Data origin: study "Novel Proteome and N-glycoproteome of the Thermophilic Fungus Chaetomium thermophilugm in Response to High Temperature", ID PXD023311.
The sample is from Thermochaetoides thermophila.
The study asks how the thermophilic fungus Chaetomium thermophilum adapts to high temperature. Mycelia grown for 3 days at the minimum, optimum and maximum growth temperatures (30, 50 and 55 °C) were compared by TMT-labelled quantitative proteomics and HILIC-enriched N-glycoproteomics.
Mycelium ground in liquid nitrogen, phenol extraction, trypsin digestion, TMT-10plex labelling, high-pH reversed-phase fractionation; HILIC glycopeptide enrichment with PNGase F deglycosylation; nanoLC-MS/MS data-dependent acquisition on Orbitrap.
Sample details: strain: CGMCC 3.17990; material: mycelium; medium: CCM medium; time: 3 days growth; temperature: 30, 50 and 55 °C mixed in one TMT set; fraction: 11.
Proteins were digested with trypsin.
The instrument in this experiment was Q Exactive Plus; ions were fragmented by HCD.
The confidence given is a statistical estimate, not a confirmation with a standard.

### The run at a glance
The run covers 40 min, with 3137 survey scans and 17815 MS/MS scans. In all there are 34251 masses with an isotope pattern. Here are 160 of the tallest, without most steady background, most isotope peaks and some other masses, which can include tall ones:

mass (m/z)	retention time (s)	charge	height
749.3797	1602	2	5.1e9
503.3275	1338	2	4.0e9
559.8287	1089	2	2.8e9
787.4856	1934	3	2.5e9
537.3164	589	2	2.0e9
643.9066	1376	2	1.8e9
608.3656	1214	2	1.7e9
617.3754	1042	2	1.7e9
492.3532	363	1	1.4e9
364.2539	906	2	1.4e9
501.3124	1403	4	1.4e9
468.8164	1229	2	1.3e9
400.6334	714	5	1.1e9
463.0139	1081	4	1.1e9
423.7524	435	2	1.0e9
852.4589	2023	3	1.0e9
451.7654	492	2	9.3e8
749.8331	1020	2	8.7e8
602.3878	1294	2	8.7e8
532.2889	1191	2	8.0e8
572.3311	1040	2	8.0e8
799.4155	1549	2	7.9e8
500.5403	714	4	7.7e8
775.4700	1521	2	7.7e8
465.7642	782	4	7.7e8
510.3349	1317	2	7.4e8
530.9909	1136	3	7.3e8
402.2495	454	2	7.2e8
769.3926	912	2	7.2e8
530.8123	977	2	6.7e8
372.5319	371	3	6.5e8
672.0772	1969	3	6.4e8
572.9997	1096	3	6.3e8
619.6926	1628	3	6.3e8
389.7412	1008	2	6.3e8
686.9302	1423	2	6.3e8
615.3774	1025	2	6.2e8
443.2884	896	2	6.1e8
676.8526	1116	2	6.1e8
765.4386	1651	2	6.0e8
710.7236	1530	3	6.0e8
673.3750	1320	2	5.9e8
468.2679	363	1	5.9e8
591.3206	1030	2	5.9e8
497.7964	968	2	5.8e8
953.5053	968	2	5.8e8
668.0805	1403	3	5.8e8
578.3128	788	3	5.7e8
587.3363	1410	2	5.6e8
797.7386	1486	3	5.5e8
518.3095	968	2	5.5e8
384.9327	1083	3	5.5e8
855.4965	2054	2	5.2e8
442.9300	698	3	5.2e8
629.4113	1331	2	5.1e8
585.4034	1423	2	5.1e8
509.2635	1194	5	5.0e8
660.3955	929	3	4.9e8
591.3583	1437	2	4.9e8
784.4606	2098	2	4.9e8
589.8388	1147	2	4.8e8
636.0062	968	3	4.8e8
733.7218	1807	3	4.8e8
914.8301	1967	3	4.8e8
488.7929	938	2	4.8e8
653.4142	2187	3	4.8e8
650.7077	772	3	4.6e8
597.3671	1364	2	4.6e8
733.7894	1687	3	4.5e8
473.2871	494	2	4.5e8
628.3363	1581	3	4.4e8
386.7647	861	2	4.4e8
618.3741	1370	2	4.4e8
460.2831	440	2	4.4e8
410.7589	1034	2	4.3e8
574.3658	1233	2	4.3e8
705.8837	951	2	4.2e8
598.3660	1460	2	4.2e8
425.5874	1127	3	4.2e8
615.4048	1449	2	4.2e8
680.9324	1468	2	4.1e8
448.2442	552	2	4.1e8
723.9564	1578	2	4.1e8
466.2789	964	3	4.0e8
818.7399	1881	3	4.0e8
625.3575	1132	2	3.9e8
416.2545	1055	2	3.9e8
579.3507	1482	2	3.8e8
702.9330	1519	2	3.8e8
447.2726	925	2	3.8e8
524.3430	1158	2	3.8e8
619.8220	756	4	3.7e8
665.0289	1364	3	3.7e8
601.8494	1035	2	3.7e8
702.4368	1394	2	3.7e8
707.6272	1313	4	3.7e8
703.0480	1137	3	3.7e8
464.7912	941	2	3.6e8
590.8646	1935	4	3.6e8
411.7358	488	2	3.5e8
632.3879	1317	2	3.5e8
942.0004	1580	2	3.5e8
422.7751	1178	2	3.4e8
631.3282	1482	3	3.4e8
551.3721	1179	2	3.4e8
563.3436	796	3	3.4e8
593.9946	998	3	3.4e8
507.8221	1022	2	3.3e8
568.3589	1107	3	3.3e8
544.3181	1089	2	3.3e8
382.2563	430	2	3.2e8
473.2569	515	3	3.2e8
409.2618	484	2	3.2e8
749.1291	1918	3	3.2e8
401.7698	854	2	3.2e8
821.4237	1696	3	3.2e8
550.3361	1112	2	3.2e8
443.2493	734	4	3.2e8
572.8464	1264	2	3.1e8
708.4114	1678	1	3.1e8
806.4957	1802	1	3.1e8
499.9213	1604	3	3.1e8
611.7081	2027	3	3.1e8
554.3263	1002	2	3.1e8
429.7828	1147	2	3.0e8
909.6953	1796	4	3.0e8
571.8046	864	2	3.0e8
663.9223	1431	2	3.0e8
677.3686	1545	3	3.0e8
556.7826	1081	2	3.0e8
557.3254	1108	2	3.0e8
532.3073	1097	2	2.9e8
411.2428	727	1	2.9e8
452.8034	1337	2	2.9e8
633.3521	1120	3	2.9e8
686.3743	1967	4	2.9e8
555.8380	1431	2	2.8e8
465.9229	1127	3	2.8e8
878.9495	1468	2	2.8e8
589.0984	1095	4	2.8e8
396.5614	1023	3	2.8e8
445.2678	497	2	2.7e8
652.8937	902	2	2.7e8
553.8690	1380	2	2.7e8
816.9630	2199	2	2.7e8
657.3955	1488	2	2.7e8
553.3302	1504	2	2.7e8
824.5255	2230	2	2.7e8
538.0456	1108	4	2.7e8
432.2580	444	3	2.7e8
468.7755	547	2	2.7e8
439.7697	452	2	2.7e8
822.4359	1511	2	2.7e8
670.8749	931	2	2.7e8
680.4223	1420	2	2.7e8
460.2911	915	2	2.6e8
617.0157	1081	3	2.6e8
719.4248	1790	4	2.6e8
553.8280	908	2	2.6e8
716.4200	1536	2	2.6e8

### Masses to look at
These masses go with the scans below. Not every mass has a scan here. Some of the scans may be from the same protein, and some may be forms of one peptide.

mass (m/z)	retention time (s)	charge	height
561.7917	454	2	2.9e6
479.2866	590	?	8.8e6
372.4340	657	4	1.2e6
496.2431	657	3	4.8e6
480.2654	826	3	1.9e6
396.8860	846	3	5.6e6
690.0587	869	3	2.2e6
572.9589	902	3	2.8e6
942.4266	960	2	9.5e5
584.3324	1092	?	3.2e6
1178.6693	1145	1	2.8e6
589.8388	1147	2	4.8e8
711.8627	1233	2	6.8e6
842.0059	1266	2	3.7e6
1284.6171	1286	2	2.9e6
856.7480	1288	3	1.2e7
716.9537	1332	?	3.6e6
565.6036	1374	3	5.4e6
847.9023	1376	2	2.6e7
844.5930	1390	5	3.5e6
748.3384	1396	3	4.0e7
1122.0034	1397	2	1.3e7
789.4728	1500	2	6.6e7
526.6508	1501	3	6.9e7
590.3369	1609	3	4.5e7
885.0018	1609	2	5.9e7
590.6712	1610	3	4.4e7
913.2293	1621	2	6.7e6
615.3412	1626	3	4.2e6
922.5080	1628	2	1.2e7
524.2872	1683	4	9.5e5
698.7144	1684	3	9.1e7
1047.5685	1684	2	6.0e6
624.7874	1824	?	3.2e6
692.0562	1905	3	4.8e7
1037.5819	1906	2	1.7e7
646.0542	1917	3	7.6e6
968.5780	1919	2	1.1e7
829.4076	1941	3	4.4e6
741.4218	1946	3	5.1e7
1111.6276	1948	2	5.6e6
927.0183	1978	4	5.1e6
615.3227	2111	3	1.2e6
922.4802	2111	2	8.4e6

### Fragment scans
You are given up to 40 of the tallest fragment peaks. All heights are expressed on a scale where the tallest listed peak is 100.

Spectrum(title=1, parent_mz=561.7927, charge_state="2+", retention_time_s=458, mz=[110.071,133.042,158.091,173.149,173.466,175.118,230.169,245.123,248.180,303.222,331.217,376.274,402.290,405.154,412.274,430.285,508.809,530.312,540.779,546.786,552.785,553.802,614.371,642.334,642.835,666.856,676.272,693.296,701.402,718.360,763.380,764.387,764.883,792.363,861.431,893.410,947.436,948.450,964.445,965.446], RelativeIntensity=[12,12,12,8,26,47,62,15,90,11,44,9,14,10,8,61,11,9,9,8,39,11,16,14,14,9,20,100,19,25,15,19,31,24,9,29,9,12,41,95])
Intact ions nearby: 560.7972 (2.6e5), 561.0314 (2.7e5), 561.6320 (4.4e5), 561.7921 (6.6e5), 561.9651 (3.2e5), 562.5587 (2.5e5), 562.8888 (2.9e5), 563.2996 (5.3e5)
Possible sequences:
1. [TMT6plex]-TVPSSC[Carbamidomethyl]SR 99%
Interpreted peaks: y6 693.296 | tag ion 230.169 | b2 430.285 | y1 175.118 | b1 331.217 | p-H2O^2 552.785 | y7 792.363 | y6-NH3 676.272 | b5 701.402 | b4 614.371 | y2-NH3 245.123 | a2 402.290 | y1-NH3 158.091 | imm C(cam) 133.042 | a1 303.222 | y3-NH3 405.154 | b6 861.431 | b2-H2O 412.274

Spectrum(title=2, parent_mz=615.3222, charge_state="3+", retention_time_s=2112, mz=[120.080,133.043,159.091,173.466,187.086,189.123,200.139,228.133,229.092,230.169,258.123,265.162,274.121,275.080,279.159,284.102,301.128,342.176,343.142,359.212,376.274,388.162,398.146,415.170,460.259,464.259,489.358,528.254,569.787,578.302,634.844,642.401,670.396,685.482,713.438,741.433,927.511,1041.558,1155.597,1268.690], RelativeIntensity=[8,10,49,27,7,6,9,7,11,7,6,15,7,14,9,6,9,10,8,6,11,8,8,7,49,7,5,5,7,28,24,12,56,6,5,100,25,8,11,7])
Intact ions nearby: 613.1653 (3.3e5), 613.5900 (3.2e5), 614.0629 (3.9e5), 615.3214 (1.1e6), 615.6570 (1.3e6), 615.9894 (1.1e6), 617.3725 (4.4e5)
Possible sequences:
1. [TMT6plex]-ETPIAWNNLLC[Carbamidomethyl]NIG 99%
Interpreted peaks: b5 741.433 | b4 670.396 | b2 460.259 | imm W 159.091 | b6 927.511 | internal C[Carbamidomethyl]N 275.080 | a4 642.401 | b8 1155.597 | internal NN 229.092 | internal NNL 342.176 | imm C(cam) 133.043 | internal NL-CO 200.139 | internal WN 301.128 | internal LC[Carbamidomethyl]N 388.162 | b7 1041.558 | internal LC[Carbamidomethyl] 274.121 | internal WNN 415.170 | tag ion 230.169 | internal NL 228.133 | b9 1268.690 | internal AW 258.123 | b1 359.212 | y2 189.123 | a5 713.438 | internal WNNL 528.254

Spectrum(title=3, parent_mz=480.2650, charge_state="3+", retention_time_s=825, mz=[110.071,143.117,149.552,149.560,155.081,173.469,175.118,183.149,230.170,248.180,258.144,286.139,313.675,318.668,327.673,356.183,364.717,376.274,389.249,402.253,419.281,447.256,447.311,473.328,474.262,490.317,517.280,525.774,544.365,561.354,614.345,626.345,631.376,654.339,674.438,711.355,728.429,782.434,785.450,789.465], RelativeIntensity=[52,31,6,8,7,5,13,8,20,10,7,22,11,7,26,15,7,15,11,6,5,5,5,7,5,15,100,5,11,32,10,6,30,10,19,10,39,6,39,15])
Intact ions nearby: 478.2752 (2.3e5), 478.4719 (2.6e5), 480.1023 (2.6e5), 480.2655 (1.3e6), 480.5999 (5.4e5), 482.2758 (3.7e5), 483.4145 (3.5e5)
Possible sequences:
1. [TMT6plex]-TADHGPLELTR 99%
Interpreted peaks: b3 517.280 | imm H 110.071 | y7 785.450 | y6 728.429 | y5 631.376 | b4^2 327.673 | tag ion 230.170 | b5^2 356.183 | y1 175.118 | y3 389.249 | b4 654.339 | y5-NH3 614.345 | b5 711.355 | b4-H2O^2 318.668 | internal GP 155.081 | y6^2 364.717 | b2 402.253 | a4 626.345 | b8^2 525.774 | p-H2O^3 474.262

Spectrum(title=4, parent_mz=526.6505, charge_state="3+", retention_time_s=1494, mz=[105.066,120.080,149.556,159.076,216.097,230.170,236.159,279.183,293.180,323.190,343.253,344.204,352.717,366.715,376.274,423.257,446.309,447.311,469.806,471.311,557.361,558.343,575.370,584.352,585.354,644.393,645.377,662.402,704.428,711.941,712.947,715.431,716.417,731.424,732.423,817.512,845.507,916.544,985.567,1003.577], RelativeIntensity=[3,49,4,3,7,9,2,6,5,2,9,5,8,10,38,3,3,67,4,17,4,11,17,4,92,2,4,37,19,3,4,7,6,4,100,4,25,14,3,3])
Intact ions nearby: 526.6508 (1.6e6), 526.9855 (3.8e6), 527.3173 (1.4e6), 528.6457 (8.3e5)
Possible sequences:
1. [TMT6plex]-IQNFIASQAK[TMT6plex] 99%
Interpreted peaks: b4 732.423 | b3 585.354 | y2 447.311 | imm F 120.080 | y1 376.274 | y4 662.402 | b5 845.507 | a4 704.428 | y3 575.370 | b2 471.311 | b6 916.544 | y3-NH3 558.343 | tag ion 230.170 | b1 343.253 | y5-H2O 715.431 | internal SQ 216.097 | y5-NH3 716.417 | a3 557.361 | a5 817.512 | y4-NH3 645.377 | b7-H2O 985.567 | b7 1003.577 | internal AS 159.076 | y4-NH3^2 323.190 | y4-H2O 644.393

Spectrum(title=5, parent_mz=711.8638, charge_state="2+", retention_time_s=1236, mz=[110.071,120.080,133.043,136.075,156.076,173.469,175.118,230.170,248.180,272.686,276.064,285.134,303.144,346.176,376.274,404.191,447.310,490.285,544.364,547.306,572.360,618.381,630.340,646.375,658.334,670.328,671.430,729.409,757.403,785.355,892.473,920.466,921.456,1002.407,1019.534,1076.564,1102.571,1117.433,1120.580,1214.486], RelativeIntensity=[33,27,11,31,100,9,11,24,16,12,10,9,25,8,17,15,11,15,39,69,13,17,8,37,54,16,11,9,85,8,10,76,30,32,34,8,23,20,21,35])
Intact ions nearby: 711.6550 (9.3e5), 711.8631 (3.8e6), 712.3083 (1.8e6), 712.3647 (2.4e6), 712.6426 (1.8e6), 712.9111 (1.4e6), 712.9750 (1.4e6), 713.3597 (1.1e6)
Possible sequences:
1. [TMT6plex]-NANEVYVTFH 99%
Interpreted peaks: y1 156.076 | b5 757.403 | b6 920.466 | b4 658.334 | b7 1019.534 | imm H 110.071 | imm Y 136.075 | imm F 120.080 | y2 303.144 | tag ion 230.170 | b8-H2O 1102.571 | b8 1120.580 | y3 404.191 | a6 892.473 | y2-H2O 285.134 | a5 729.409 | a4 630.340

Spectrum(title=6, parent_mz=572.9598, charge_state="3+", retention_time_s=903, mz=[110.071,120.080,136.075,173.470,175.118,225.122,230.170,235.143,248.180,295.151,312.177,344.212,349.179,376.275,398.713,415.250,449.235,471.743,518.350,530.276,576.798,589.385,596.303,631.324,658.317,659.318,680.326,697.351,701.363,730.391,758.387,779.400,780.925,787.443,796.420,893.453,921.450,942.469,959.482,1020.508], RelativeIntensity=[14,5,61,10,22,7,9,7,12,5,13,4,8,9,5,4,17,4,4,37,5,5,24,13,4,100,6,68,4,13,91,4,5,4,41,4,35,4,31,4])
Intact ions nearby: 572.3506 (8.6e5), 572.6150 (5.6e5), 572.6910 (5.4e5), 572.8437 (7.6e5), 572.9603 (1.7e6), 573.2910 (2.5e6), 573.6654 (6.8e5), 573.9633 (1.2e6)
Possible sequences:
1. [TMT6plex]-NAN[Deamidated]EVYVTFHHR 95%
Interpreted peaks: b4 659.318 | b5 758.387 | y5 697.351 | imm Y 136.075 | y6 796.420 | b3 530.276 | b6 921.450 | y7 959.482 | y4 596.303 | y1 175.118 | y3 449.235 | imm H 110.071 | y2 312.177 | a5 730.391 | a4 631.324 | tag ion 230.170 | y5^2 349.179 | y3^2 225.122 | y5-NH3 680.326 | imm F 120.080 | y6^2 398.713 | y2-NH3 295.151 | a6 893.453 | y6-NH3 779.400 | b2 415.250 | b1 344.212

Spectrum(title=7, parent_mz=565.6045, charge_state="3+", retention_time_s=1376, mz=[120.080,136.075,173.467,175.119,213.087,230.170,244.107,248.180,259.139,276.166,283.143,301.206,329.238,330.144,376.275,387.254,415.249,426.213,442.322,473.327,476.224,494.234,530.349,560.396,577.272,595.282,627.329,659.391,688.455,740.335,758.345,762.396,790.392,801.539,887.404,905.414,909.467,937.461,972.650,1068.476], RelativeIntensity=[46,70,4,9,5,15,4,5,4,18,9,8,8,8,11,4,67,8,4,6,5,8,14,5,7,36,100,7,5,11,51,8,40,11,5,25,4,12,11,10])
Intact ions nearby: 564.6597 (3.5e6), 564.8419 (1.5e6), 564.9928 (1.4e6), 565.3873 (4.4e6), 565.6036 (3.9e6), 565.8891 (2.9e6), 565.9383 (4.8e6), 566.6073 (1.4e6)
Possible sequences:
1. [TMT6plex]-ANPDYFYTW[Dioxidation]TR 90%
Interpreted peaks: b4 627.329 | imm Y 136.075 | b2 415.249 | y5 758.345 | imm F 120.080 | b5 790.392 | y4 595.282 | y6 905.414 | y2 276.166 | tag ion 230.170 | b6 937.461 | y5-H2O 740.335 | y7 1068.476 | y1 175.119 | a5 762.396 | y3 494.234 | b1 301.206 | y4-H2O 577.272 | internal PD 213.087 | y3-H2O 476.224 | y6-H2O 887.404 | y2-NH3 259.139 | a2 387.254 | a6 909.467

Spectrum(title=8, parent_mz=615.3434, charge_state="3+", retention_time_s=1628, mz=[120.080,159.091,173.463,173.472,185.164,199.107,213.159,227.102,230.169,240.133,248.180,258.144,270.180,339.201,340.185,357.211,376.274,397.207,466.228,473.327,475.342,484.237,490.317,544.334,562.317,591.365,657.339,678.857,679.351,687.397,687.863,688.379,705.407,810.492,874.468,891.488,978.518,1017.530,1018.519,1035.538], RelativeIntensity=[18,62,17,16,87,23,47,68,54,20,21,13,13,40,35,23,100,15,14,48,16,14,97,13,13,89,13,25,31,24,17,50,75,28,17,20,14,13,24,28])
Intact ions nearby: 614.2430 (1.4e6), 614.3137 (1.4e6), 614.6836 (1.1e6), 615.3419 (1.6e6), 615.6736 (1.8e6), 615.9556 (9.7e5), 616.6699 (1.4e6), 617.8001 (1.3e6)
Possible sequences:
1. LVGSIPELGSWNTNK[TMT6plex] 99%
Interpreted peaks: y1 376.274 | y2 490.317 | y3 591.365 | a2 185.164 | y4 705.407 | internal PE 227.102 | imm W 159.091 | tag ion 230.169 | y4-NH3 688.379 | b2 213.159 | b4-H2O 339.201 | internal IPE 340.185 | y10-NH3^2 679.351 | y7 1035.538 | y10-H2O^2 678.857 | y7-NH3 1018.519 | y4-H2O 687.397 | b4 357.211 | internal PE-CO 199.107 | internal GSI-H2O 240.133 | y5 891.488 | y10^2 687.863 | internal PELG 397.207 | y6 978.518 | internal PELGS 484.237 | y7-H2O 1017.530 | b3 270.180 | internal GSI 258.144

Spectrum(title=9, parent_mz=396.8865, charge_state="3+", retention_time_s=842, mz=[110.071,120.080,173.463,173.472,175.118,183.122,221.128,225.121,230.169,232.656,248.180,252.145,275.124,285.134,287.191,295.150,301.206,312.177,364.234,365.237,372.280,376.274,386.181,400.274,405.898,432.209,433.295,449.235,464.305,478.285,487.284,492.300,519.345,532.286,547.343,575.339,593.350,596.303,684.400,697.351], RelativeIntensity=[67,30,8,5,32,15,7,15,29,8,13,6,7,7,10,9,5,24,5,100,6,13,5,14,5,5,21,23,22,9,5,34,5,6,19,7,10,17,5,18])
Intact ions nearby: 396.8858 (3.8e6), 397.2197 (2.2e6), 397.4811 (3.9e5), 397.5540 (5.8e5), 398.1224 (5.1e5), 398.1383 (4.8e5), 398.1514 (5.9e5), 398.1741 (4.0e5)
Relative to scan 6, the neutral mass is about 528.22 Da lighter. The peaks in common include scan 6's y1, y2, y3, y3^2, y4 and y5.
Possible sequences:
1. [TMT6plex]-YVTFHHR 98%
Interpreted peaks: a1 365.237 | imm H 110.071 | b2 492.300 | y1 175.118 | imm F 120.080 | tag ion 230.169 | y2 312.177 | y3 449.235 | a2 464.305 | y5 697.351 | y4 596.303 | y3^2 225.121 | b3 593.350 | y2-NH3 295.150 | internal FH 285.134 | internal HH 275.124 | b3-H2O 575.339 | y3-NH3 432.209 | internal TFH 386.181

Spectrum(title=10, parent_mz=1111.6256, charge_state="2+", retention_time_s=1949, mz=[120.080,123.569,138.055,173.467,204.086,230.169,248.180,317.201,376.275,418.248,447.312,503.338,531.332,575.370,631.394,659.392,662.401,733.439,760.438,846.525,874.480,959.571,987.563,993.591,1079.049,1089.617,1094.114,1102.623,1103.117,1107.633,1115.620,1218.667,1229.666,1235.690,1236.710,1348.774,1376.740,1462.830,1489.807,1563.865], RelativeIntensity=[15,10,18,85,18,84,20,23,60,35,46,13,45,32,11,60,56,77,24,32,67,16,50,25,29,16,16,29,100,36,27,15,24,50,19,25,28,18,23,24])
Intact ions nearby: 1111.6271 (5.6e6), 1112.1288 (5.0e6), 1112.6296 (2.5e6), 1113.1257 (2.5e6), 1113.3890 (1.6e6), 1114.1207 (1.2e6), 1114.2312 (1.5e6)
Against scan 4, the neutral mass is about 644.31 Da heavier. Shared peaks include that scan's y1, y2, y3 and y4. Moved by the same mass: scan 4's b1 to 987.563 (b7 here), b2 to 1115.620 (b8 here), b3 to 1229.666 (b9 here), b4 to 1376.740 (b10 here), b5 to 1489.807 (b11 here).
Possible sequences:
1. [TMT6plex]-STLQTNIQNFIASQAK[TMT6plex] 99%
Interpreted peaks: p-NH3^2 1103.117 | tag ion 230.169 | y5 733.439 | b6 874.480 | b4 659.392 | y1 376.275 | y4 662.401 | y9 1235.690 | b7 987.563 | y2 447.312 | b3 531.332 | y8 1107.633 | b2 418.248 | y6 846.525 | y3 575.370 | p-H2O^2 1102.623 | b10 1376.740 | b8 1115.620 | y10 1348.774 | y7 993.591 | y12 1563.865 | b9 1229.666 | b5 760.438 | b11 1489.807 | b1 317.201 | y11 1462.830 | a7 959.571 | y8-H2O 1089.617 | imm F 120.080 | y9-NH3 1218.667 | a3 503.338 | a4 631.394

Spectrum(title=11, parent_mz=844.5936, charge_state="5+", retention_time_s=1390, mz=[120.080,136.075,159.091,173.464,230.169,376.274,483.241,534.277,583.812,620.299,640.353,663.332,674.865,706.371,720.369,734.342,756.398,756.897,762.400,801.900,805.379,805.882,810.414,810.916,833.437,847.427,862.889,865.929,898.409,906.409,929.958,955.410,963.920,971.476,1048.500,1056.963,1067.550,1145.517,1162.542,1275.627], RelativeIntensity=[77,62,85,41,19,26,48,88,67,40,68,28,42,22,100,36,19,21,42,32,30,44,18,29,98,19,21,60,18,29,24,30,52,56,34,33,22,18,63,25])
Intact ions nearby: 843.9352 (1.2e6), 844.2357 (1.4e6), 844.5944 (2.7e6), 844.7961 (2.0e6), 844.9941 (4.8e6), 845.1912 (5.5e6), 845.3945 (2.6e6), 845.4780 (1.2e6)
Possible sequences:
1. [TMT6plex]-AC[Carbamidomethyl]TTVAPHVLC[Carbamidomethyl]YQQTFWNSN[Deamidated]GNYINSNLNHGHNR isolated at M+1 85%
Interpreted peaks: b11^2 720.369 | b6 833.437 | b8^2 534.277 | imm W 159.091 | imm F 120.080 | b10^2 640.353 | b9^2 583.812 | y10 1162.542 | imm Y 136.075 | b13^2 865.929 | b15-H2O^2 971.476 | y4 483.241 | y14^2 iso1 805.882 | b5 762.400 | y5 620.299 | y6 734.342 | y9 1048.500 | b12^2 801.900 | y14^2 805.379 | y16^2 906.409 | b4 663.332 | y11 1275.627 | b14^2 929.958 | b8 1067.550 | y15^2 862.889 | y7 847.427 | tag ion 230.169 | y10-NH3 1145.517

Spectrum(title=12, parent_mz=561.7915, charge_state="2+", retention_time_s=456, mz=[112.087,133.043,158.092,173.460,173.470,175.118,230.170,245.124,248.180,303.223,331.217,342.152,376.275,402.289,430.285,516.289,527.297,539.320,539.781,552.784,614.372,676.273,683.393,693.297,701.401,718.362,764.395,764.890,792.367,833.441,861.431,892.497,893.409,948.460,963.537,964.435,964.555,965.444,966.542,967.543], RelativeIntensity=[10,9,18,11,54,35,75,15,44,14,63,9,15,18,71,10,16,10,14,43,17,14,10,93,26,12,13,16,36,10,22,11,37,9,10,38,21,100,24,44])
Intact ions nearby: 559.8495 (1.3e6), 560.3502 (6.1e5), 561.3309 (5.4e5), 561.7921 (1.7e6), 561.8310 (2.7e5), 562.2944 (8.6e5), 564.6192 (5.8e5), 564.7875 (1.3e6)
Same precursor as scan 1 and at about the same time. Shared peaks include scan 1's b1, b2, b4, b5, b6, y1, y6 and y7.
Possible sequences:
1. [TMT6plex]-TVPSSC[Carbamidomethyl]SR 99%
Interpreted peaks: y6 693.297 | tag ion 230.170 | b2 430.285 | b1 331.217 | p-H2O^2 552.784 | y7 792.367 | y1 175.118 | b5 701.401 | b6 861.431 | y1-NH3 158.092 | a2 402.289 | b4 614.372 | y2-NH3 245.124 | a1 303.223 | y6-NH3 676.273 | a6 833.441 | b5-H2O 683.393 | imm R-NH3 112.087 | imm C(cam) 133.043 | b7 948.460

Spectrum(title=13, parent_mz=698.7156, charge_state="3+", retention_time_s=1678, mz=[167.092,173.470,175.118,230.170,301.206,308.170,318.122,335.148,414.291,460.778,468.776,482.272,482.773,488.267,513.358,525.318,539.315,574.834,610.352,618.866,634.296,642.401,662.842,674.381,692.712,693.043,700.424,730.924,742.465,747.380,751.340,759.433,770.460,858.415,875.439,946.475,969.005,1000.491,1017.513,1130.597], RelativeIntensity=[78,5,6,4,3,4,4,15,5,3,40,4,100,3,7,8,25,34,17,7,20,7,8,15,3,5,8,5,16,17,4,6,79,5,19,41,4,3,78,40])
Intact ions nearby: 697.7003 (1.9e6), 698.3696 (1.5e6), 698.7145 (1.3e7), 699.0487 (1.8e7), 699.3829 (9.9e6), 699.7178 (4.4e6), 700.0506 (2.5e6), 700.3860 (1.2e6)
Possible sequences:
1. [TMT6plex]-ALVEGAH[Carbamidomethyl]LAAQLGLEC[Carbamidomethyl]R 90%
Interpreted peaks: b7^2 482.773 | b6 770.460 | y9 1017.513 | y8 946.475 | y10 1130.597 | b9^2 574.834 | b8^2 539.315 | y5 634.296 | y7 875.439 | b10^2 610.352 | y6 747.380 | a6 742.465 | y2 335.148 | b11^2 674.381 | y11^2 662.842 | b3 513.358 | b4 642.401 | b13^2 759.433 | y1 175.118 | b12^2 730.924 | b2 414.291 | p-NH3^3 693.043 | y7-NH3 858.415 | tag ion 230.170 | y2-NH3 318.122 | internal H[Carbamidomethyl]L 308.170 | b1 301.206 | y9-NH3 1000.491 | p-H2O^3 692.712

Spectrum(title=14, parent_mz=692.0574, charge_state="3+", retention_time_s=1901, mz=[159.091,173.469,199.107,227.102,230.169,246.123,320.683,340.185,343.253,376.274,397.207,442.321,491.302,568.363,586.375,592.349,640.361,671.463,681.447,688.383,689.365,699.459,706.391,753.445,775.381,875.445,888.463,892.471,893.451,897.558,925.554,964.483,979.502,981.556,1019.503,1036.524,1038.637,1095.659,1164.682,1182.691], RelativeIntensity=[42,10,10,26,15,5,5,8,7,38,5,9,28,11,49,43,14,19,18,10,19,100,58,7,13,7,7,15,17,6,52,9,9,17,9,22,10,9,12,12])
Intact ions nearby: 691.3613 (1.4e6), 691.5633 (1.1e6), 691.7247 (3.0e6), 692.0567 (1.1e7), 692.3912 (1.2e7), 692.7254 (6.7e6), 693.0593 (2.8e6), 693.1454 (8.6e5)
Possible sequences:
1. [TMT6plex]-LVGSIPELGSWNTN[Deamidated]K[TMT6plex] 99%
Interpreted peaks: b5 699.459 | y4 706.391 | b7 925.554 | b4 586.375 | y3 592.349 | imm W 159.091 | y1 376.274 | y2 491.302 | internal PE 227.102 | y7 1036.524 | y4-NH3 689.365 | a5 671.463 | b5-H2O 681.447 | tag ion 230.169 | y5 892.471 | b10-H2O 1164.682 | b10 1182.691 | b4-H2O 568.363 | b8 1038.637 | internal PE-CO 199.107 | y4-H2O 688.383 | y6 979.502 | b9 1095.659 | y7-NH3 1019.503 | b2 442.321 | internal IPE 340.185 | y5-NH3 875.445 | b1 343.253 | a7 897.558 | internal PELG 397.207

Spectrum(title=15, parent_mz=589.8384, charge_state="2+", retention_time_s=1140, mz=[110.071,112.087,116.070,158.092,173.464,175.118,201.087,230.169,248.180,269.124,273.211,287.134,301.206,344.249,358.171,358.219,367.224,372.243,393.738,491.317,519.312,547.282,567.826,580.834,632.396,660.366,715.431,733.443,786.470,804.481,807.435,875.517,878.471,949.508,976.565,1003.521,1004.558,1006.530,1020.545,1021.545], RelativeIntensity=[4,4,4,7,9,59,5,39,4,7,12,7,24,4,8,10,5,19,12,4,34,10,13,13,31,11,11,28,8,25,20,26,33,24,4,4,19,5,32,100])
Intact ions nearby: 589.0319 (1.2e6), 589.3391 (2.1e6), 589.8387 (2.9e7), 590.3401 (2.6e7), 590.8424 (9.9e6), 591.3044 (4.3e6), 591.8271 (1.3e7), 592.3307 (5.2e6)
Possible sequences:
1. [TMT6plex]-AAFITAAER 99%
Interpreted peaks: y1 175.118 | tag ion 230.169 | b3 519.312 | y8 878.471 | b4 632.396 | b5 733.443 | b7 875.517 | b6 804.481 | b1 301.206 | y7 807.435 | b2 372.243 | b8 1004.558 | p-H2O^2 580.834 | a1 273.211 | b5-H2O 715.431 | y6 660.366 | y5 547.282 | b6-H2O 786.470 | y3-NH3 358.171 | y1-NH3 158.092 | y2-NH3 287.134 | internal AE 201.087 | a2 344.249 | imm R-NH3 112.087 | a3 491.317 | a8 976.565

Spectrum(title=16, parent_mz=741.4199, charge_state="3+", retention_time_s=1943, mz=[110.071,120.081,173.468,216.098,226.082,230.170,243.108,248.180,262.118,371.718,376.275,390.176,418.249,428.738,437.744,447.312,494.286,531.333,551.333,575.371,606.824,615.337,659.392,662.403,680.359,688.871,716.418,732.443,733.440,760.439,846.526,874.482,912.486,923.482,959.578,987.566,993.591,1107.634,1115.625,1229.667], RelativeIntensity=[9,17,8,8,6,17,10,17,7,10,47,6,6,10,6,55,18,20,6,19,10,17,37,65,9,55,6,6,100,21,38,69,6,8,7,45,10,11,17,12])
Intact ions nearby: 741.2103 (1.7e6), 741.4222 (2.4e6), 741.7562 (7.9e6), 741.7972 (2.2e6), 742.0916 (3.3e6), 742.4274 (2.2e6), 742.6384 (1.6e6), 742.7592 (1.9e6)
The same neutral mass as scan 10, in a different charge state and at about the same time. Recurring here: scan 10's y1, y2, y3, y4, y5, y6, y7 and y8.
Possible sequences:
1. [TMT6plex]-STLQTNIQNFIASQAK[TMT6plex] 99%
Interpreted peaks: y5 733.440 | b6 874.482 | y4 662.403 | y2 447.312 | y1 376.275 | b7 987.566 | y6 846.526 | b4 659.392 | b5 760.439 | b3 531.333 | y3 575.371 | tag ion 230.170 | b8 1115.625 | imm F 120.081 | b9 1229.667 | y8 1107.634 | internal QN 243.108 | y7 993.591 | internal TN 216.098 | internal NF 262.118 | y5-NH3 716.418 | internal QNF 390.176 | a5 732.443 | b2 418.249

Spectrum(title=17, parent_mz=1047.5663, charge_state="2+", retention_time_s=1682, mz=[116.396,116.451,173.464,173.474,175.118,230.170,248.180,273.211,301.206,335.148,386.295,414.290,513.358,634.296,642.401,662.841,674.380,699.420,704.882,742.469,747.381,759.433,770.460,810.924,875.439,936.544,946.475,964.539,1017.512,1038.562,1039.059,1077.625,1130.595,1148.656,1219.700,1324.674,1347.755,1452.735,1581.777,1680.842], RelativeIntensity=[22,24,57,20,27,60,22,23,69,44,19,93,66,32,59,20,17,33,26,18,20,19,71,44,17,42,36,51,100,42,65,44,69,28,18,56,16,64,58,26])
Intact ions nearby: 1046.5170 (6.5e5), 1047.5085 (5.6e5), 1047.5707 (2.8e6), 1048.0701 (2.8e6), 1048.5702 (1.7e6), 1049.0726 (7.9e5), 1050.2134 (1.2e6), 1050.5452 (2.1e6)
The same neutral mass as scan 13, at another charge and at about the same time. The peaks in common include scan 13's y2, y5, y6, y7, y8, y9, y10 and y11^2.
Possible sequences:
1. [TMT6plex]-ALVEGAH[Carbamidomethyl]LAAQLGLEC[Carbamidomethyl]R 90%
Interpreted peaks: y9 1017.512 | b2 414.290 | b6 770.460 | b1 301.206 | y10 1130.595 | b3 513.358 | p-NH3^2 1039.059 | y13 1452.735 | tag ion 230.170 | b4 642.401 | y14 1581.777 | y11 1324.674 | b7 964.539 | y2 335.148 | b8 1077.625 | a7 936.544 | p-H2O^2 1038.562 | y8 946.475 | b5 699.420 | y5 634.296 | b9 1148.656 | y1 175.118 | y15 1680.842 | a1 273.211 | y6 747.381 | y11^2 662.841 | a2 386.295 | b13^2 759.433 | a6 742.469 | b10 1219.700 | y7 875.439 | b11^2 674.380 | b11 1347.755

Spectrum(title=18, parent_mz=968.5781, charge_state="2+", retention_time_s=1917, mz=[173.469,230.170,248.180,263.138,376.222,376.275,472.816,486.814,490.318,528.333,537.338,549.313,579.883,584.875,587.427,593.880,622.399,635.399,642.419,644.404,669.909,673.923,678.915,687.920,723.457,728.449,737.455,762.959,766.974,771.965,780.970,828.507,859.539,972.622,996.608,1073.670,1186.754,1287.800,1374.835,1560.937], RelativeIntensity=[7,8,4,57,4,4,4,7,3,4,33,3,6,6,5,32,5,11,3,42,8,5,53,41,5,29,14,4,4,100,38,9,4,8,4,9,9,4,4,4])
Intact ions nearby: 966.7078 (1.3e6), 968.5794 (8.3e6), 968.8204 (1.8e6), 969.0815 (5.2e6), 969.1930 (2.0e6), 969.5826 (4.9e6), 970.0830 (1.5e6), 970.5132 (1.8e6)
Possible sequences:
1. [TMT6plex]-K[TMT6plex]QGSITITSVSLPF 99%
Interpreted peaks: b11-H2O^2 771.965 | y2 263.138 | b9-H2O^2 678.915 | b8^2 644.404 | b9^2 687.920 | b11^2 780.970 | b7^2 593.880 | b10-H2O^2 728.449 | b10^2 737.455 | b8-H2O^2 635.399 | b12-H2O^2 828.507 | b6 1073.670 | b7 1186.754 | tag ion 230.170 | b5 972.622 | b7-H2O^2 584.875 | b1 587.427 | b11 1560.937 | b8 1287.800 | b9 1374.835 | b4 859.539 | y3 376.222

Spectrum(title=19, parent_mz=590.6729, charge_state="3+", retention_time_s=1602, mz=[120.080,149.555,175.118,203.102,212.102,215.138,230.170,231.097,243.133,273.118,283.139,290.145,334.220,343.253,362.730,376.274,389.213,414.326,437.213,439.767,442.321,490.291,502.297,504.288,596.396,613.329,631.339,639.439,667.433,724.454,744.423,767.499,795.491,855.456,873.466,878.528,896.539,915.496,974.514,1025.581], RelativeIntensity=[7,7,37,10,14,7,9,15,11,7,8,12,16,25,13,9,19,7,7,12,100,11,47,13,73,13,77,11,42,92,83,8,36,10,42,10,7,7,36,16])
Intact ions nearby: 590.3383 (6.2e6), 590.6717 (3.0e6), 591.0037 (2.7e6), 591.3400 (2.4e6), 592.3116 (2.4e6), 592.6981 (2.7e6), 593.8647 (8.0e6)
Possible sequences:
1. [TMT6plex]-LVPGAGATEIELVDR isolated at M+1 99%
Interpreted peaks: b2 442.321 | b6 724.454 | y6 744.423 | y5 631.339 | b4 596.396 | y4 502.297 | b5 667.433 | y7 873.466 | y1 175.118 | y8 974.514 | b7 795.491 | b1 343.253 | y3 389.213 | b9 1025.581 | internal TE 231.097 | y5-H2O 613.329 | y2 290.145 | internal EI 243.133 | a5 639.439 | b8-H2O 878.528 | y7-H2O 855.456 | internal TE-CO 203.102 | tag ion 230.170 | internal PGAG 283.139 | a7 767.499 | internal EI-CO 215.138 | b8 896.539 | y2-NH3 273.118 | a2 414.326

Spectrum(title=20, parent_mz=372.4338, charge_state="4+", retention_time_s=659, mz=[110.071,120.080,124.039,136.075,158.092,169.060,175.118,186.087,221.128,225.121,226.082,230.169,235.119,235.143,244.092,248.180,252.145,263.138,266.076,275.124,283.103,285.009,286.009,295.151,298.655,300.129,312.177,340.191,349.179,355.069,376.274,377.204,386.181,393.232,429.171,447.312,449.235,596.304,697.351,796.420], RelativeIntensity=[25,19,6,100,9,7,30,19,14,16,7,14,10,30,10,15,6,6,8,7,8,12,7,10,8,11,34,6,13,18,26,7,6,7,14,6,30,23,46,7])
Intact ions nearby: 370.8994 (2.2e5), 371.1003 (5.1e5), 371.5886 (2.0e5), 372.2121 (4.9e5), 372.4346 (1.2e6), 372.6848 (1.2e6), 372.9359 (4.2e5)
Relative to scan 6, the neutral mass is about 230.15 Da lighter. Shared peaks include that scan's y1, y2, y3, y3^2, y4, y5, y5^2 and y6. Moved by the same mass: that scan's b3 to 300.129, b4 to 429.171.
Possible sequences:
1. NANEVYVTFHHR 99%
Interpreted peaks: imm Y 136.075 | y5 697.351 | y2 312.177 | y3 449.235 | internal VY-CO 235.143 | y1 175.118 | imm H 110.071 | y4 596.304 | imm F 120.080 | b2 186.087 | y3^2 225.121 | b4 429.171 | y5^2 349.179 | b3 300.129 | internal NE 244.092 | y2-NH3 295.151 | a2 158.092 | y4^2 298.655 | b3-NH3 283.103 | internal NE-H2O 226.082 | internal HH 275.124 | y6 796.420 | b2-NH3 169.060 | internal VY 263.138 | internal TFH 386.181

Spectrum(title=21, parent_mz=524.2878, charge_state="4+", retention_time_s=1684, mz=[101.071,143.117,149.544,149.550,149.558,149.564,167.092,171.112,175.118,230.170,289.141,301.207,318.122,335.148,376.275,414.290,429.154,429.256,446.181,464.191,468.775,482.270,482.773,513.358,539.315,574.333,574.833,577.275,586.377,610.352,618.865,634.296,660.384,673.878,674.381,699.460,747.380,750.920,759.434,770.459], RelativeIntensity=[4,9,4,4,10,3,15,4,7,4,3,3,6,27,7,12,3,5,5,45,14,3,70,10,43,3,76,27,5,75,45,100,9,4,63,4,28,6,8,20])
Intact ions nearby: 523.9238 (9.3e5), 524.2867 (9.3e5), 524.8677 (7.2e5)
Same neutral mass as scan 13, in a different charge state and at about the same time. Recurring here: scan 13's b9^2, b10^2, b11^2, b13^2, y1, y2, y5 and y6.
Possible sequences:
1. [TMT6plex]-ALVEGAH[Carbamidomethyl]LAAQLGLEC[Carbamidomethyl]R 90%
Interpreted peaks: y5 634.296 | b9^2 574.833 | b10^2 610.352 | b7^2 482.773 | b11^2 674.381 | y3 464.191 | b8^2 539.315 | y6 747.380 | y4 577.275 | y2 335.148 | b6 770.459 | b2 414.290 | b3 513.358 | internal LG-CO 143.117 | b13^2 759.434 | y1 175.118 | b13-NH3^2 750.920 | y2-NH3 318.122 | y3-H2O 446.181 | internal LG 171.112 | imm Q 101.071 | tag ion 230.170 | b1 301.207 | y4^2 289.141

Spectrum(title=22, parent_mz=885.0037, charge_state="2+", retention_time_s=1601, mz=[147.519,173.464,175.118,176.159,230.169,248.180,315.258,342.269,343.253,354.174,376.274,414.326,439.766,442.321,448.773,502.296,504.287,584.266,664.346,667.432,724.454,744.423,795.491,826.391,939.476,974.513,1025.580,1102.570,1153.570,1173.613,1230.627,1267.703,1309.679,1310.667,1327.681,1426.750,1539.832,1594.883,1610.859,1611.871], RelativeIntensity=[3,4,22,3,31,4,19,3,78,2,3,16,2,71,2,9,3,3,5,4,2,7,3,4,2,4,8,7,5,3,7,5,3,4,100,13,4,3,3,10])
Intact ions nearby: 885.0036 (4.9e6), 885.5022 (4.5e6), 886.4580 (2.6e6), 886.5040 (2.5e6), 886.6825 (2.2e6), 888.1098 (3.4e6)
Possible sequences:
1. [TMT6plex]-LVPGAGATEIELVDR 99%
Interpreted peaks: y13 1327.681 | b1 343.253 | b2 442.321 | tag ion 230.169 | y1 175.118 | a1 315.258 | a2 414.326 | y14 1426.750 | y4 502.296 | b9 1025.580 | y6 744.423 | y12 1230.627 | y10 1102.570 | y13^2 664.346 | b11 1267.703 | y8 974.513 | b5 667.432 | b7 795.491 | y11 1173.613 | b14 1594.883 | y13-H2O 1309.679 | b6 724.454 | internal PGAGA 354.174

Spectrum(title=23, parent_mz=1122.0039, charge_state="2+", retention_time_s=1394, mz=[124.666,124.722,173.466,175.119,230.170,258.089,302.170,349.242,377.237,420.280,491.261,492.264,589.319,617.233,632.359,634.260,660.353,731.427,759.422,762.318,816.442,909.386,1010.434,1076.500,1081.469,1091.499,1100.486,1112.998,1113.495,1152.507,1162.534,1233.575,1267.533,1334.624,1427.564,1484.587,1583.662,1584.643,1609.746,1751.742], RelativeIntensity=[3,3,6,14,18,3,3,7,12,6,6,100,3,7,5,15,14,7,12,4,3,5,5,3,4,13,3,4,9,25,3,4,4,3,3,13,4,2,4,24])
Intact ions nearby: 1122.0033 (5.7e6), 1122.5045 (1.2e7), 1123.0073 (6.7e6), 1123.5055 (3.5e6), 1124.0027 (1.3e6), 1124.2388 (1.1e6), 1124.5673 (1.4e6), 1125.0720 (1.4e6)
Possible sequences:
1. [TMT6plex]-FDPAVGC[Carbamidomethyl]DAATFQPC[Carbamidomethyl]SDR 99%
Interpreted peaks: b2 492.264 | y10 1152.507 | y16 1751.742 | tag ion 230.170 | y5 634.260 | b4 660.353 | y1 175.119 | b8 1091.499 | y13 1484.587 | b5 759.422 | b1 377.237 | p-NH3^2 1113.495 | a5 731.427 | y5-NH3 617.233 | a1 349.242 | a4 632.359 | y8 1010.434 | y7 909.386 | y9 1081.469 | y14 1583.662 | b13 1609.746 | y6 762.318 | y11 1267.533 | b10 1233.575 | p-H2O^2 1112.998 | b6 816.442 | b9 1162.534 | b3 589.319 | internal PC[Carbamidomethyl] 258.089 | b11 1334.624 | y12 1427.564

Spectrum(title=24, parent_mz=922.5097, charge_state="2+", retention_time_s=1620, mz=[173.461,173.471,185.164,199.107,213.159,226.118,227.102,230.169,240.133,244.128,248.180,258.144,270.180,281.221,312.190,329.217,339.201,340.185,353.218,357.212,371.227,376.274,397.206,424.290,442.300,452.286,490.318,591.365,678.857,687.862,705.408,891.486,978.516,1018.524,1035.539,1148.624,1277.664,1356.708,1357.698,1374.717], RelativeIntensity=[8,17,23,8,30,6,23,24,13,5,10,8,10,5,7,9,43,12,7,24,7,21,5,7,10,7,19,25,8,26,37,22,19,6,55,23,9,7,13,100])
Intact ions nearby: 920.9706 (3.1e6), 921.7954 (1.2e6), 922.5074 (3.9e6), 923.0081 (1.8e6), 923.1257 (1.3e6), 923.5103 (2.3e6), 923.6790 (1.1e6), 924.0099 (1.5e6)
Same neutral mass as scan 8, at another charge and at about the same time. Shared peaks include that scan's y1, y2, y3, y4, y5, y6, y7 and y10^2.
Possible sequences:
1. LVGSIPELGSWNTNK[TMT6plex] 99%
Interpreted peaks: y10 1374.717 | y7 1035.539 | b4-H2O 339.201 | y4 705.408 | b2 213.159 | y10^2 687.862 | y3 591.365 | b4 357.212 | tag ion 230.169 | internal PE 227.102 | a2 185.164 | y8 1148.624 | y5 891.486 | y1 376.274 | y2 490.318 | y6 978.516 | internal GSI-H2O 240.133 | y10-NH3 1357.698 | internal IPE 340.185 | b3 270.180 | y9 1277.664 | a4 329.217 | y10-H2O^2 678.857 | internal PE-CO 199.107 | internal GSI 258.144 | y10-H2O 1356.708 | b5-H2O 452.286 | internal VGS-H2O 226.118 | internal VGS 244.128 | internal PELG 397.206

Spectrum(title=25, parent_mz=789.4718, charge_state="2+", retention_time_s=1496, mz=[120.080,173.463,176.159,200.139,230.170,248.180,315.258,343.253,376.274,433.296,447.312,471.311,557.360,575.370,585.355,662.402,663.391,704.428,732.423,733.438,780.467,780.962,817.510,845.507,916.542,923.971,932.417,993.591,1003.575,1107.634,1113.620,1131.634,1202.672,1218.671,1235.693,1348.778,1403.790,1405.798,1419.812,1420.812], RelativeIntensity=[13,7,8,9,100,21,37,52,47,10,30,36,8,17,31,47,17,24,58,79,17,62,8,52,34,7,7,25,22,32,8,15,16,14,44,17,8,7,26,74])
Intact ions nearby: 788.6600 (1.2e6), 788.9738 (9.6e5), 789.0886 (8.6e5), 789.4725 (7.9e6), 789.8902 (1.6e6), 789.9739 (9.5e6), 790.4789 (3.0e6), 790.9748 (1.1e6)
Same neutral mass as scan 4, in a different charge state and at about the same time. Recurring here: that scan's b4, b5, b6, b7, y1, y2, y3 and y4.
Possible sequences:
1. [TMT6plex]-IQNFIASQAK[TMT6plex] 99%
Interpreted peaks: tag ion 230.170 | y5 733.438 | p-NH3^2 780.962 | b4 732.423 | b5 845.507 | b1 343.253 | y4 662.402 | y1 376.274 | y9 1235.693 | a1 315.258 | b2 471.311 | b6 916.542 | y8 1107.634 | b3 585.355 | y2 447.312 | y7 993.591 | a4 704.428 | b7 1003.575 | p-H2O^2 780.467 | y3 575.370 | b9 1202.672 | b8 1131.634 | y9-NH3 1218.671 | imm F 120.080 | a3 557.360 | b8-H2O 1113.620 | a5 817.510

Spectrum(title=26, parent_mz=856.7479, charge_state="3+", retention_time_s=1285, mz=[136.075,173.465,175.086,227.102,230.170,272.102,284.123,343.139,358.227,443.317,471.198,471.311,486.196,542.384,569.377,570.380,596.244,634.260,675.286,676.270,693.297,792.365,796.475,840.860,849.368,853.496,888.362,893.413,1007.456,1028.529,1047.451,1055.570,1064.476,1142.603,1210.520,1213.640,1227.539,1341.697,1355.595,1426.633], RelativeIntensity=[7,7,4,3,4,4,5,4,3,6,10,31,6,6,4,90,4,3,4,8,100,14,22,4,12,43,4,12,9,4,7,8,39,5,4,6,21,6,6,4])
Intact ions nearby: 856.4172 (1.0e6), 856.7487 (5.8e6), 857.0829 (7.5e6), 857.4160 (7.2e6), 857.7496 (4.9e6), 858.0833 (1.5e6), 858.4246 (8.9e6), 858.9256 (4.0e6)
Possible sequences:
1. [TMT6plex]-AGIVPEGW[Oxidation]SAQYGNTVPSSC[Carbamidomethyl]SR 90%
Interpreted peaks: y6 693.297 | b4 570.380 | b7 853.496 | y10 1064.476 | b3 471.311 | b6 796.475 | y11 1227.539 | y7 792.365 | y8 893.413 | y15-H2O^2 849.368 | y9 1007.456 | y6-NH3 676.270 | b8 1055.570 | imm Y 136.075 | y10-NH3 1047.451 | a4 542.384 | y12 1355.595 | b10 1213.640 | b11 1341.697 | a3 443.317 | internal PEGW[Oxidation] 486.196 | b9 1142.603 | internal PEG 284.123 | y11-NH3 1210.520 | y13 1426.633 | y5 596.244 | tag ion 230.170 | y6-H2O 675.286 | b2 358.227 | internal PE 227.102

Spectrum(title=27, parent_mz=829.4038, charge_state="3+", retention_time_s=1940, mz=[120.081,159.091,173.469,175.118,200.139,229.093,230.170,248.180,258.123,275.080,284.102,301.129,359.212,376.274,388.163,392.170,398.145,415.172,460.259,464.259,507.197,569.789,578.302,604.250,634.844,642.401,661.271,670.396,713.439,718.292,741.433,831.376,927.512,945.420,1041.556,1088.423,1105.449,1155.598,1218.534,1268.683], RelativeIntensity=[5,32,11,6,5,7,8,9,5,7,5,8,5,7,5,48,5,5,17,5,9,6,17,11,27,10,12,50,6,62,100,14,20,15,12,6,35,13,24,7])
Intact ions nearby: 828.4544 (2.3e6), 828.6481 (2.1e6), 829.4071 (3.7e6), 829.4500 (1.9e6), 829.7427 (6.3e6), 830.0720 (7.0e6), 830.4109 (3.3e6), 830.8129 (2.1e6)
Relative to scan 2, this peptide measures about 642.24 Da heavier. Recurring here: that scan's b1, b2, b4, b5, b6, b7, b8 and b9. Shifted by that mass: scan 2's y2 to 831.376 (y8 here).
Possible sequences:
1. [TMT6plex]-ETPIAWNNLLC[Carbamidomethyl]NIGGPN[Deamidated]GC[Carbamidomethyl]R 99%
Interpreted peaks: b5 741.433 | y7 718.292 | b4 670.396 | y3 392.170 | y10 1105.449 | imm W 159.091 | y11 1218.534 | b6 927.512 | b2 460.259 | y9 945.420 | y8 831.376 | b8 1155.598 | y6 661.271 | b7 1041.556 | y5 604.250 | a4 642.401 | y4 507.197 | tag ion 230.170 | internal WN 301.129 | b9 1268.683 | internal C[Carbamidomethyl]N 275.080 | internal NN 229.093 | a5 713.439 | y1 175.118 | y10-NH3 1088.423 | internal WNN 415.172 | internal AW 258.123 | internal LC[Carbamidomethyl]N 388.163 | b1 359.212

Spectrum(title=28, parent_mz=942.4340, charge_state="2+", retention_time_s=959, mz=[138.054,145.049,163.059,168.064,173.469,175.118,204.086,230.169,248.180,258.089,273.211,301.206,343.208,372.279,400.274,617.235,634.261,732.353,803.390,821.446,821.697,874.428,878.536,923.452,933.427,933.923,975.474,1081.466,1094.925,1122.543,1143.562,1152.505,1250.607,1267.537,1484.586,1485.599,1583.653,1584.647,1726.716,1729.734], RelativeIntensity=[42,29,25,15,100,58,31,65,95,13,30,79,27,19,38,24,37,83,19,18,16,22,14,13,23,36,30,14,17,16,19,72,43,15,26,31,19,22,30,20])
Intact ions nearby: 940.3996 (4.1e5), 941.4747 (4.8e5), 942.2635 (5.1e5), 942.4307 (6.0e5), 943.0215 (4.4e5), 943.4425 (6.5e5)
Relative to scan 23, the neutral mass is about 359.14 Da lighter. Recurring here: that scan's y1, y5, y9, y10, y11, y13 and y14. Shifted by that mass: that scan's b4 to 301.206 (b1 here), b5 to 400.274 (b2 here), b8 to 732.353 (b5 here), b9 to 803.390 (b6 here), b10 to 874.428 (b7 here).
Possible sequences:
1. [TMT6plex]-AVGC[Carbamidomethyl]DAATFQPC[Carbamidomethyl]SDR 99%
Interpreted peaks: b5 732.353 | b1 301.206 | y10 1152.505 | tag ion 230.169 | y1 175.118 | b10 1250.607 | b2 400.274 | y5 634.261 | p-NH3^2 933.923 | y13 iso1 1485.599 | b8 975.474 | a1 273.211 | y13 1484.586 | y5-NH3 617.235 | p-H2O^2 933.427 | b7 874.428 | y14 iso1 1584.647 | a2 372.279 | y14 1583.653 | b6 803.390 | b9 1122.543 | y11 1267.537 | y9 1081.466 | internal PC[Carbamidomethyl] 258.089

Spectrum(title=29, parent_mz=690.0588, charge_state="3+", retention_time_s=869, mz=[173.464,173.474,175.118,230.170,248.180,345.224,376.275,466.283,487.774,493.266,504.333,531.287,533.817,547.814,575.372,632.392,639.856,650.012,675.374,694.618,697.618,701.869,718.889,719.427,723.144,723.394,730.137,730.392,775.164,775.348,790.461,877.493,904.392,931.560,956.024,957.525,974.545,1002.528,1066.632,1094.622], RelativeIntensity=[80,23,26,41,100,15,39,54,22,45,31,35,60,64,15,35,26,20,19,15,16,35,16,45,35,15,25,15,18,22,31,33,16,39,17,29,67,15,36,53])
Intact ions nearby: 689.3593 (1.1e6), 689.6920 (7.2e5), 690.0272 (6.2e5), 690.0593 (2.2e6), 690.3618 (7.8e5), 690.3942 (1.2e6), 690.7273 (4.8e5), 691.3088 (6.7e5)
Possible sequences:
1. [TMT6plex]-WK[TMT6plex]SAYPSDGELK[TMT6plex] 40%
Interpreted peaks: y7 974.545 | b5^2 547.814 | b4^2 466.283 | b5 1094.622 | tag ion 230.170 | y1 376.275 | b4 931.560 | a5 1066.632 | y6 877.493 | y5 790.461 | y7-NH3 957.525 | b7^2 639.856 | y7^2 487.774

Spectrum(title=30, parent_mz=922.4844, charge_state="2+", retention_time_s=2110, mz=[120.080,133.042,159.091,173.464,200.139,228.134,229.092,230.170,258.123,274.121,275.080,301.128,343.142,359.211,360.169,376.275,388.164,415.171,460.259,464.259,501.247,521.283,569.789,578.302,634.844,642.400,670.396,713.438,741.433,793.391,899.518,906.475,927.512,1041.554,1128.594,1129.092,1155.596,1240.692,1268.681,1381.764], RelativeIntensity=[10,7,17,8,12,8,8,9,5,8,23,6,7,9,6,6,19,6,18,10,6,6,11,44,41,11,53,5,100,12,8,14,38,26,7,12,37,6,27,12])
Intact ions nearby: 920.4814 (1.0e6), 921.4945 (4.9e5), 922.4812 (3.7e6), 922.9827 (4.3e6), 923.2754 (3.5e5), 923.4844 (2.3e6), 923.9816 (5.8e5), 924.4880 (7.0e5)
The same neutral mass as scan 2, in a different charge state and at about the same time. The peaks in common include scan 2's b1, b2, b4, b5, b6, b7, b8 and b9.
Possible sequences:
1. [TMT6plex]-ETPIAWNNLLC[Carbamidomethyl]NIG 99%
Interpreted peaks: b5 741.433 | b4 670.396 | b6 927.512 | b8 1155.596 | b9 1268.681 | b7 1041.554 | internal C[Carbamidomethyl]N 275.080 | internal LC[Carbamidomethyl]N 388.164 | b2 460.259 | imm W 159.091 | b10 1381.764 | internal NL-CO 200.139 | a4 642.400 | b1 359.211 | tag ion 230.170 | internal NL 228.134 | internal LC[Carbamidomethyl] 274.121 | internal NN 229.092 | a6 899.518 | imm C(cam) 133.042 | a9 1240.692 | internal NLLC[Carbamidomethyl] 501.247 | internal WNN 415.171 | internal WN 301.128 | a5 713.438 | internal AW 258.123

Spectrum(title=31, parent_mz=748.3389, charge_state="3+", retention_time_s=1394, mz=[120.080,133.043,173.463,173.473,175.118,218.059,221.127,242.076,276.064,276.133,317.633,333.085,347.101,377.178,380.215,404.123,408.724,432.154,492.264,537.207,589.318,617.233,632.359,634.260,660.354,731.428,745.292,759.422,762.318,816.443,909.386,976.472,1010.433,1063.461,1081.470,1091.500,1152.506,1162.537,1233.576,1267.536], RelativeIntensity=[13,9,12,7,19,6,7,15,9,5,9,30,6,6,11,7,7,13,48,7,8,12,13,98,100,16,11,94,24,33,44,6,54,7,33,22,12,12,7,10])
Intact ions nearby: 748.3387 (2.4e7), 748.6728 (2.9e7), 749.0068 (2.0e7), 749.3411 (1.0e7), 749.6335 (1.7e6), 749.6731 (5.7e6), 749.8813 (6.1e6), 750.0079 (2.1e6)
The same neutral mass as scan 23, at another charge and at about the same time. Shared peaks include scan 23's y1, y5, y6, y7, y8, y9, y10 and y11.
Possible sequences:
1. [TMT6plex]-FDPAVGC[Carbamidomethyl]DAATFQPC[Carbamidomethyl]SDR 99%
Interpreted peaks: b4 660.354 | y5 634.260 | b5 759.422 | y8 1010.433 | b2 492.264 | y7 909.386 | b6 816.443 | y9 1081.470 | internal GC[Carbamidomethyl]D 333.085 | y6 762.318 | b8 1091.500 | y1 175.118 | a5 731.428 | internal VGC[Carbamidomethyl]D 432.154 | a4 632.359 | imm F 120.080 | y10 1152.506 | b9 1162.537 | y5-NH3 617.233 | y6-NH3 745.292 | y11 1267.536 | imm C(cam) 133.043 | internal C[Carbamidomethyl]D 276.064 | y5^2 317.633 | b3 589.318 | b10 1233.576 | y9-H2O 1063.461 | y4 537.207 | internal GC[Carbamidomethyl]DA 404.123 | internal GC[Carbamidomethyl] 218.059 | internal C[Carbamidomethyl]DA 347.101 | y3 377.178 | b7 976.472 | internal FQ 276.133

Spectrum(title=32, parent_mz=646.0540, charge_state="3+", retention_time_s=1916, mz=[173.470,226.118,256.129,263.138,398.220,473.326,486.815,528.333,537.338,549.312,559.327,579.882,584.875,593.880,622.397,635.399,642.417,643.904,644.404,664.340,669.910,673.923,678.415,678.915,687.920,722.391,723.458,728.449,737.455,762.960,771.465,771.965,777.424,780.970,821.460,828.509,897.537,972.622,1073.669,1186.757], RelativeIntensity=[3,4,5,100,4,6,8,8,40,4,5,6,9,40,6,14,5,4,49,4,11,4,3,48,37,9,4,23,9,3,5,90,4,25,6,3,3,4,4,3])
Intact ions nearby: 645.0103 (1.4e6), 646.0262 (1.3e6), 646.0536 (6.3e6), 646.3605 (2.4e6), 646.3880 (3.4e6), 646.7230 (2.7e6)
The same neutral mass as scan 18, at another charge and at about the same time. Shared peaks include scan 18's b6, b7, b7^2, b8^2, b9^2, b10^2, b11^2 and y2.
Possible sequences:
1. [TMT6plex]-K[TMT6plex]QGSITITSVSLPF 99%
Interpreted peaks: y2 263.138 | b11-H2O^2 771.965 | b8^2 644.404 | b9-H2O^2 678.915 | b6^2 537.338 | b7^2 593.880 | b9^2 687.920 | b11^2 780.970 | b10-H2O^2 728.449 | b8-H2O^2 635.399 | b7-H2O^2 584.875 | b10^2 737.455 | b5^2 486.815 | b6-H2O^2 528.333 | b6 1073.669 | b5 972.622 | b12-H2O^2 828.509 | b7 1186.757

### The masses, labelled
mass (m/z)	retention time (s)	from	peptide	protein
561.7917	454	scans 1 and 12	[TMT6plex]-TVPSSC[Carbamidomethyl]SR	Glucoamylase (G0RZA2)
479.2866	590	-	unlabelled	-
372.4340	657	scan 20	NANEVYVTFHHR	Glucoamylase (G0RZA2)
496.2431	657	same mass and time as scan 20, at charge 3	NANEVYVTFHHR	Glucoamylase (G0RZA2)
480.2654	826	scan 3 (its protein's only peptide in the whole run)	[TMT6plex]-TADHGPLELTR	Phosphatidylinositol 4-kinase (G0S858) (rests on one peptide)
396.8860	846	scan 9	[TMT6plex]-YVTFHHR	Glucoamylase (G0RZA2)
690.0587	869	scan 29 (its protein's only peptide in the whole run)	[TMT6plex]-WK[TMT6plex]SAYPSDGELK[TMT6plex] (only a guess)	Uncharacterized protein (G0SHY1), if the peptide is right (rests on one peptide)
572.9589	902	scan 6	[TMT6plex]-NAN[Deamidated]EVYVTFHHR	Glucoamylase (G0RZA2)
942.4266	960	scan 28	[TMT6plex]-AVGC[Carbamidomethyl]DAATFQPC[Carbamidomethyl]SDR	Glucoamylase (G0RZA2)
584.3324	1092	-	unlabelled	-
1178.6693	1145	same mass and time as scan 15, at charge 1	[TMT6plex]-AAFITAAER	Glucoamylase (G0RZA2)
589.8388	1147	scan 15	[TMT6plex]-AAFITAAER	Glucoamylase (G0RZA2)
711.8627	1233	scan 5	[TMT6plex]-NANEVYVTFH	Glucoamylase (G0RZA2)
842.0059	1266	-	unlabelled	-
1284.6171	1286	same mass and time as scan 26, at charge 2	[TMT6plex]-AGIVPEGW[Oxidation]SAQYGNTVPSSC[Carbamidomethyl]SR	Glucoamylase (G0RZA2)
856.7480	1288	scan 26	[TMT6plex]-AGIVPEGW[Oxidation]SAQYGNTVPSSC[Carbamidomethyl]SR	Glucoamylase (G0RZA2)
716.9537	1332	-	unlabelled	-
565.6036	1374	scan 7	[TMT6plex]-ANPDYFYTW[Dioxidation]TR	Glucoamylase (G0RZA2)
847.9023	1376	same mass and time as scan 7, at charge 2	[TMT6plex]-ANPDYFYTW[Dioxidation]TR	Glucoamylase (G0RZA2)
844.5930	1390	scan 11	[TMT6plex]-AC[Carbamidomethyl]TTVAPHVLC[Carbamidomethyl]YQQTFWNSN[Deamidated]GNYINSNLNHGHNR isolated at M+1	Glucoamylase (G0RZA2)
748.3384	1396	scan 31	[TMT6plex]-FDPAVGC[Carbamidomethyl]DAATFQPC[Carbamidomethyl]SDR	Glucoamylase (G0RZA2)
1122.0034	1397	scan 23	[TMT6plex]-FDPAVGC[Carbamidomethyl]DAATFQPC[Carbamidomethyl]SDR	Glucoamylase (G0RZA2)
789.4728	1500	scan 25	[TMT6plex]-IQNFIASQAK[TMT6plex]	Glucoamylase (G0RZA2)
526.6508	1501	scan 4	[TMT6plex]-IQNFIASQAK[TMT6plex]	Glucoamylase (G0RZA2)
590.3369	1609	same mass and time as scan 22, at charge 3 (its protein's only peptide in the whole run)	[TMT6plex]-LVPGAGATEIELVDR	T-complex protein 1 subunit theta-like protein (G0S6B5) (rests on one peptide)
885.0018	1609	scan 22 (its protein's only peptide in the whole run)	[TMT6plex]-LVPGAGATEIELVDR	T-complex protein 1 subunit theta-like protein (G0S6B5) (rests on one peptide)
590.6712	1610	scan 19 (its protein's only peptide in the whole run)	[TMT6plex]-LVPGAGATEIELVDR isolated at M+1	T-complex protein 1 subunit theta-like protein (G0S6B5) (rests on one peptide)
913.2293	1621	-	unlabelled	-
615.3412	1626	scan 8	LVGSIPELGSWNTNK[TMT6plex]	Glucoamylase (G0RZA2)
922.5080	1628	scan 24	LVGSIPELGSWNTNK[TMT6plex]	Glucoamylase (G0RZA2)
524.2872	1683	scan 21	[TMT6plex]-ALVEGAH[Carbamidomethyl]LAAQLGLEC[Carbamidomethyl]R	Glucoamylase (G0RZA2)
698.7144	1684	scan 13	[TMT6plex]-ALVEGAH[Carbamidomethyl]LAAQLGLEC[Carbamidomethyl]R	Glucoamylase (G0RZA2)
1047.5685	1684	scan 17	[TMT6plex]-ALVEGAH[Carbamidomethyl]LAAQLGLEC[Carbamidomethyl]R	Glucoamylase (G0RZA2)
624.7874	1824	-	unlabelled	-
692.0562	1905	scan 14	[TMT6plex]-LVGSIPELGSWNTN[Deamidated]K[TMT6plex]	Glucoamylase (G0RZA2)
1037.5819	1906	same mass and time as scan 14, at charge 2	[TMT6plex]-LVGSIPELGSWNTN[Deamidated]K[TMT6plex]	Glucoamylase (G0RZA2)
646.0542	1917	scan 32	[TMT6plex]-K[TMT6plex]QGSITITSVSLPF	Glucoamylase (G0RZA2)
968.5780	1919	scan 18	[TMT6plex]-K[TMT6plex]QGSITITSVSLPF	Glucoamylase (G0RZA2)
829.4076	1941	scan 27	[TMT6plex]-ETPIAWNNLLC[Carbamidomethyl]NIGGPN[Deamidated]GC[Carbamidomethyl]R	Glucoamylase (G0RZA2)
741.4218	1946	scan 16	[TMT6plex]-STLQTNIQNFIASQAK[TMT6plex]	Glucoamylase (G0RZA2)
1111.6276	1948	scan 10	[TMT6plex]-STLQTNIQNFIASQAK[TMT6plex]	Glucoamylase (G0RZA2)
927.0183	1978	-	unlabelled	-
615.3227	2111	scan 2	[TMT6plex]-ETPIAWNNLLC[Carbamidomethyl]NIG	Glucoamylase (G0RZA2)
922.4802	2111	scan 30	[TMT6plex]-ETPIAWNNLLC[Carbamidomethyl]NIG	Glucoamylase (G0RZA2)

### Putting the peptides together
- Scans 1, 2, 4, 5, 6, 7, 8, 9, 10, 11, 12, 13, 14, 15, 16, 17, 18, 20, 21, 23, 24, 25, 26, 27, 28, 30, 31 and 32: 17 peptides of Glucoamylase (CTHT_0002240, G0RZA2, Chaetomium thermophilum). These scans cover residues 75-94, 110-120, 139-154, 262-312, 327-344, 408-421, 491-499, 501-522, 561-572 and 583-597 of its 667 residues.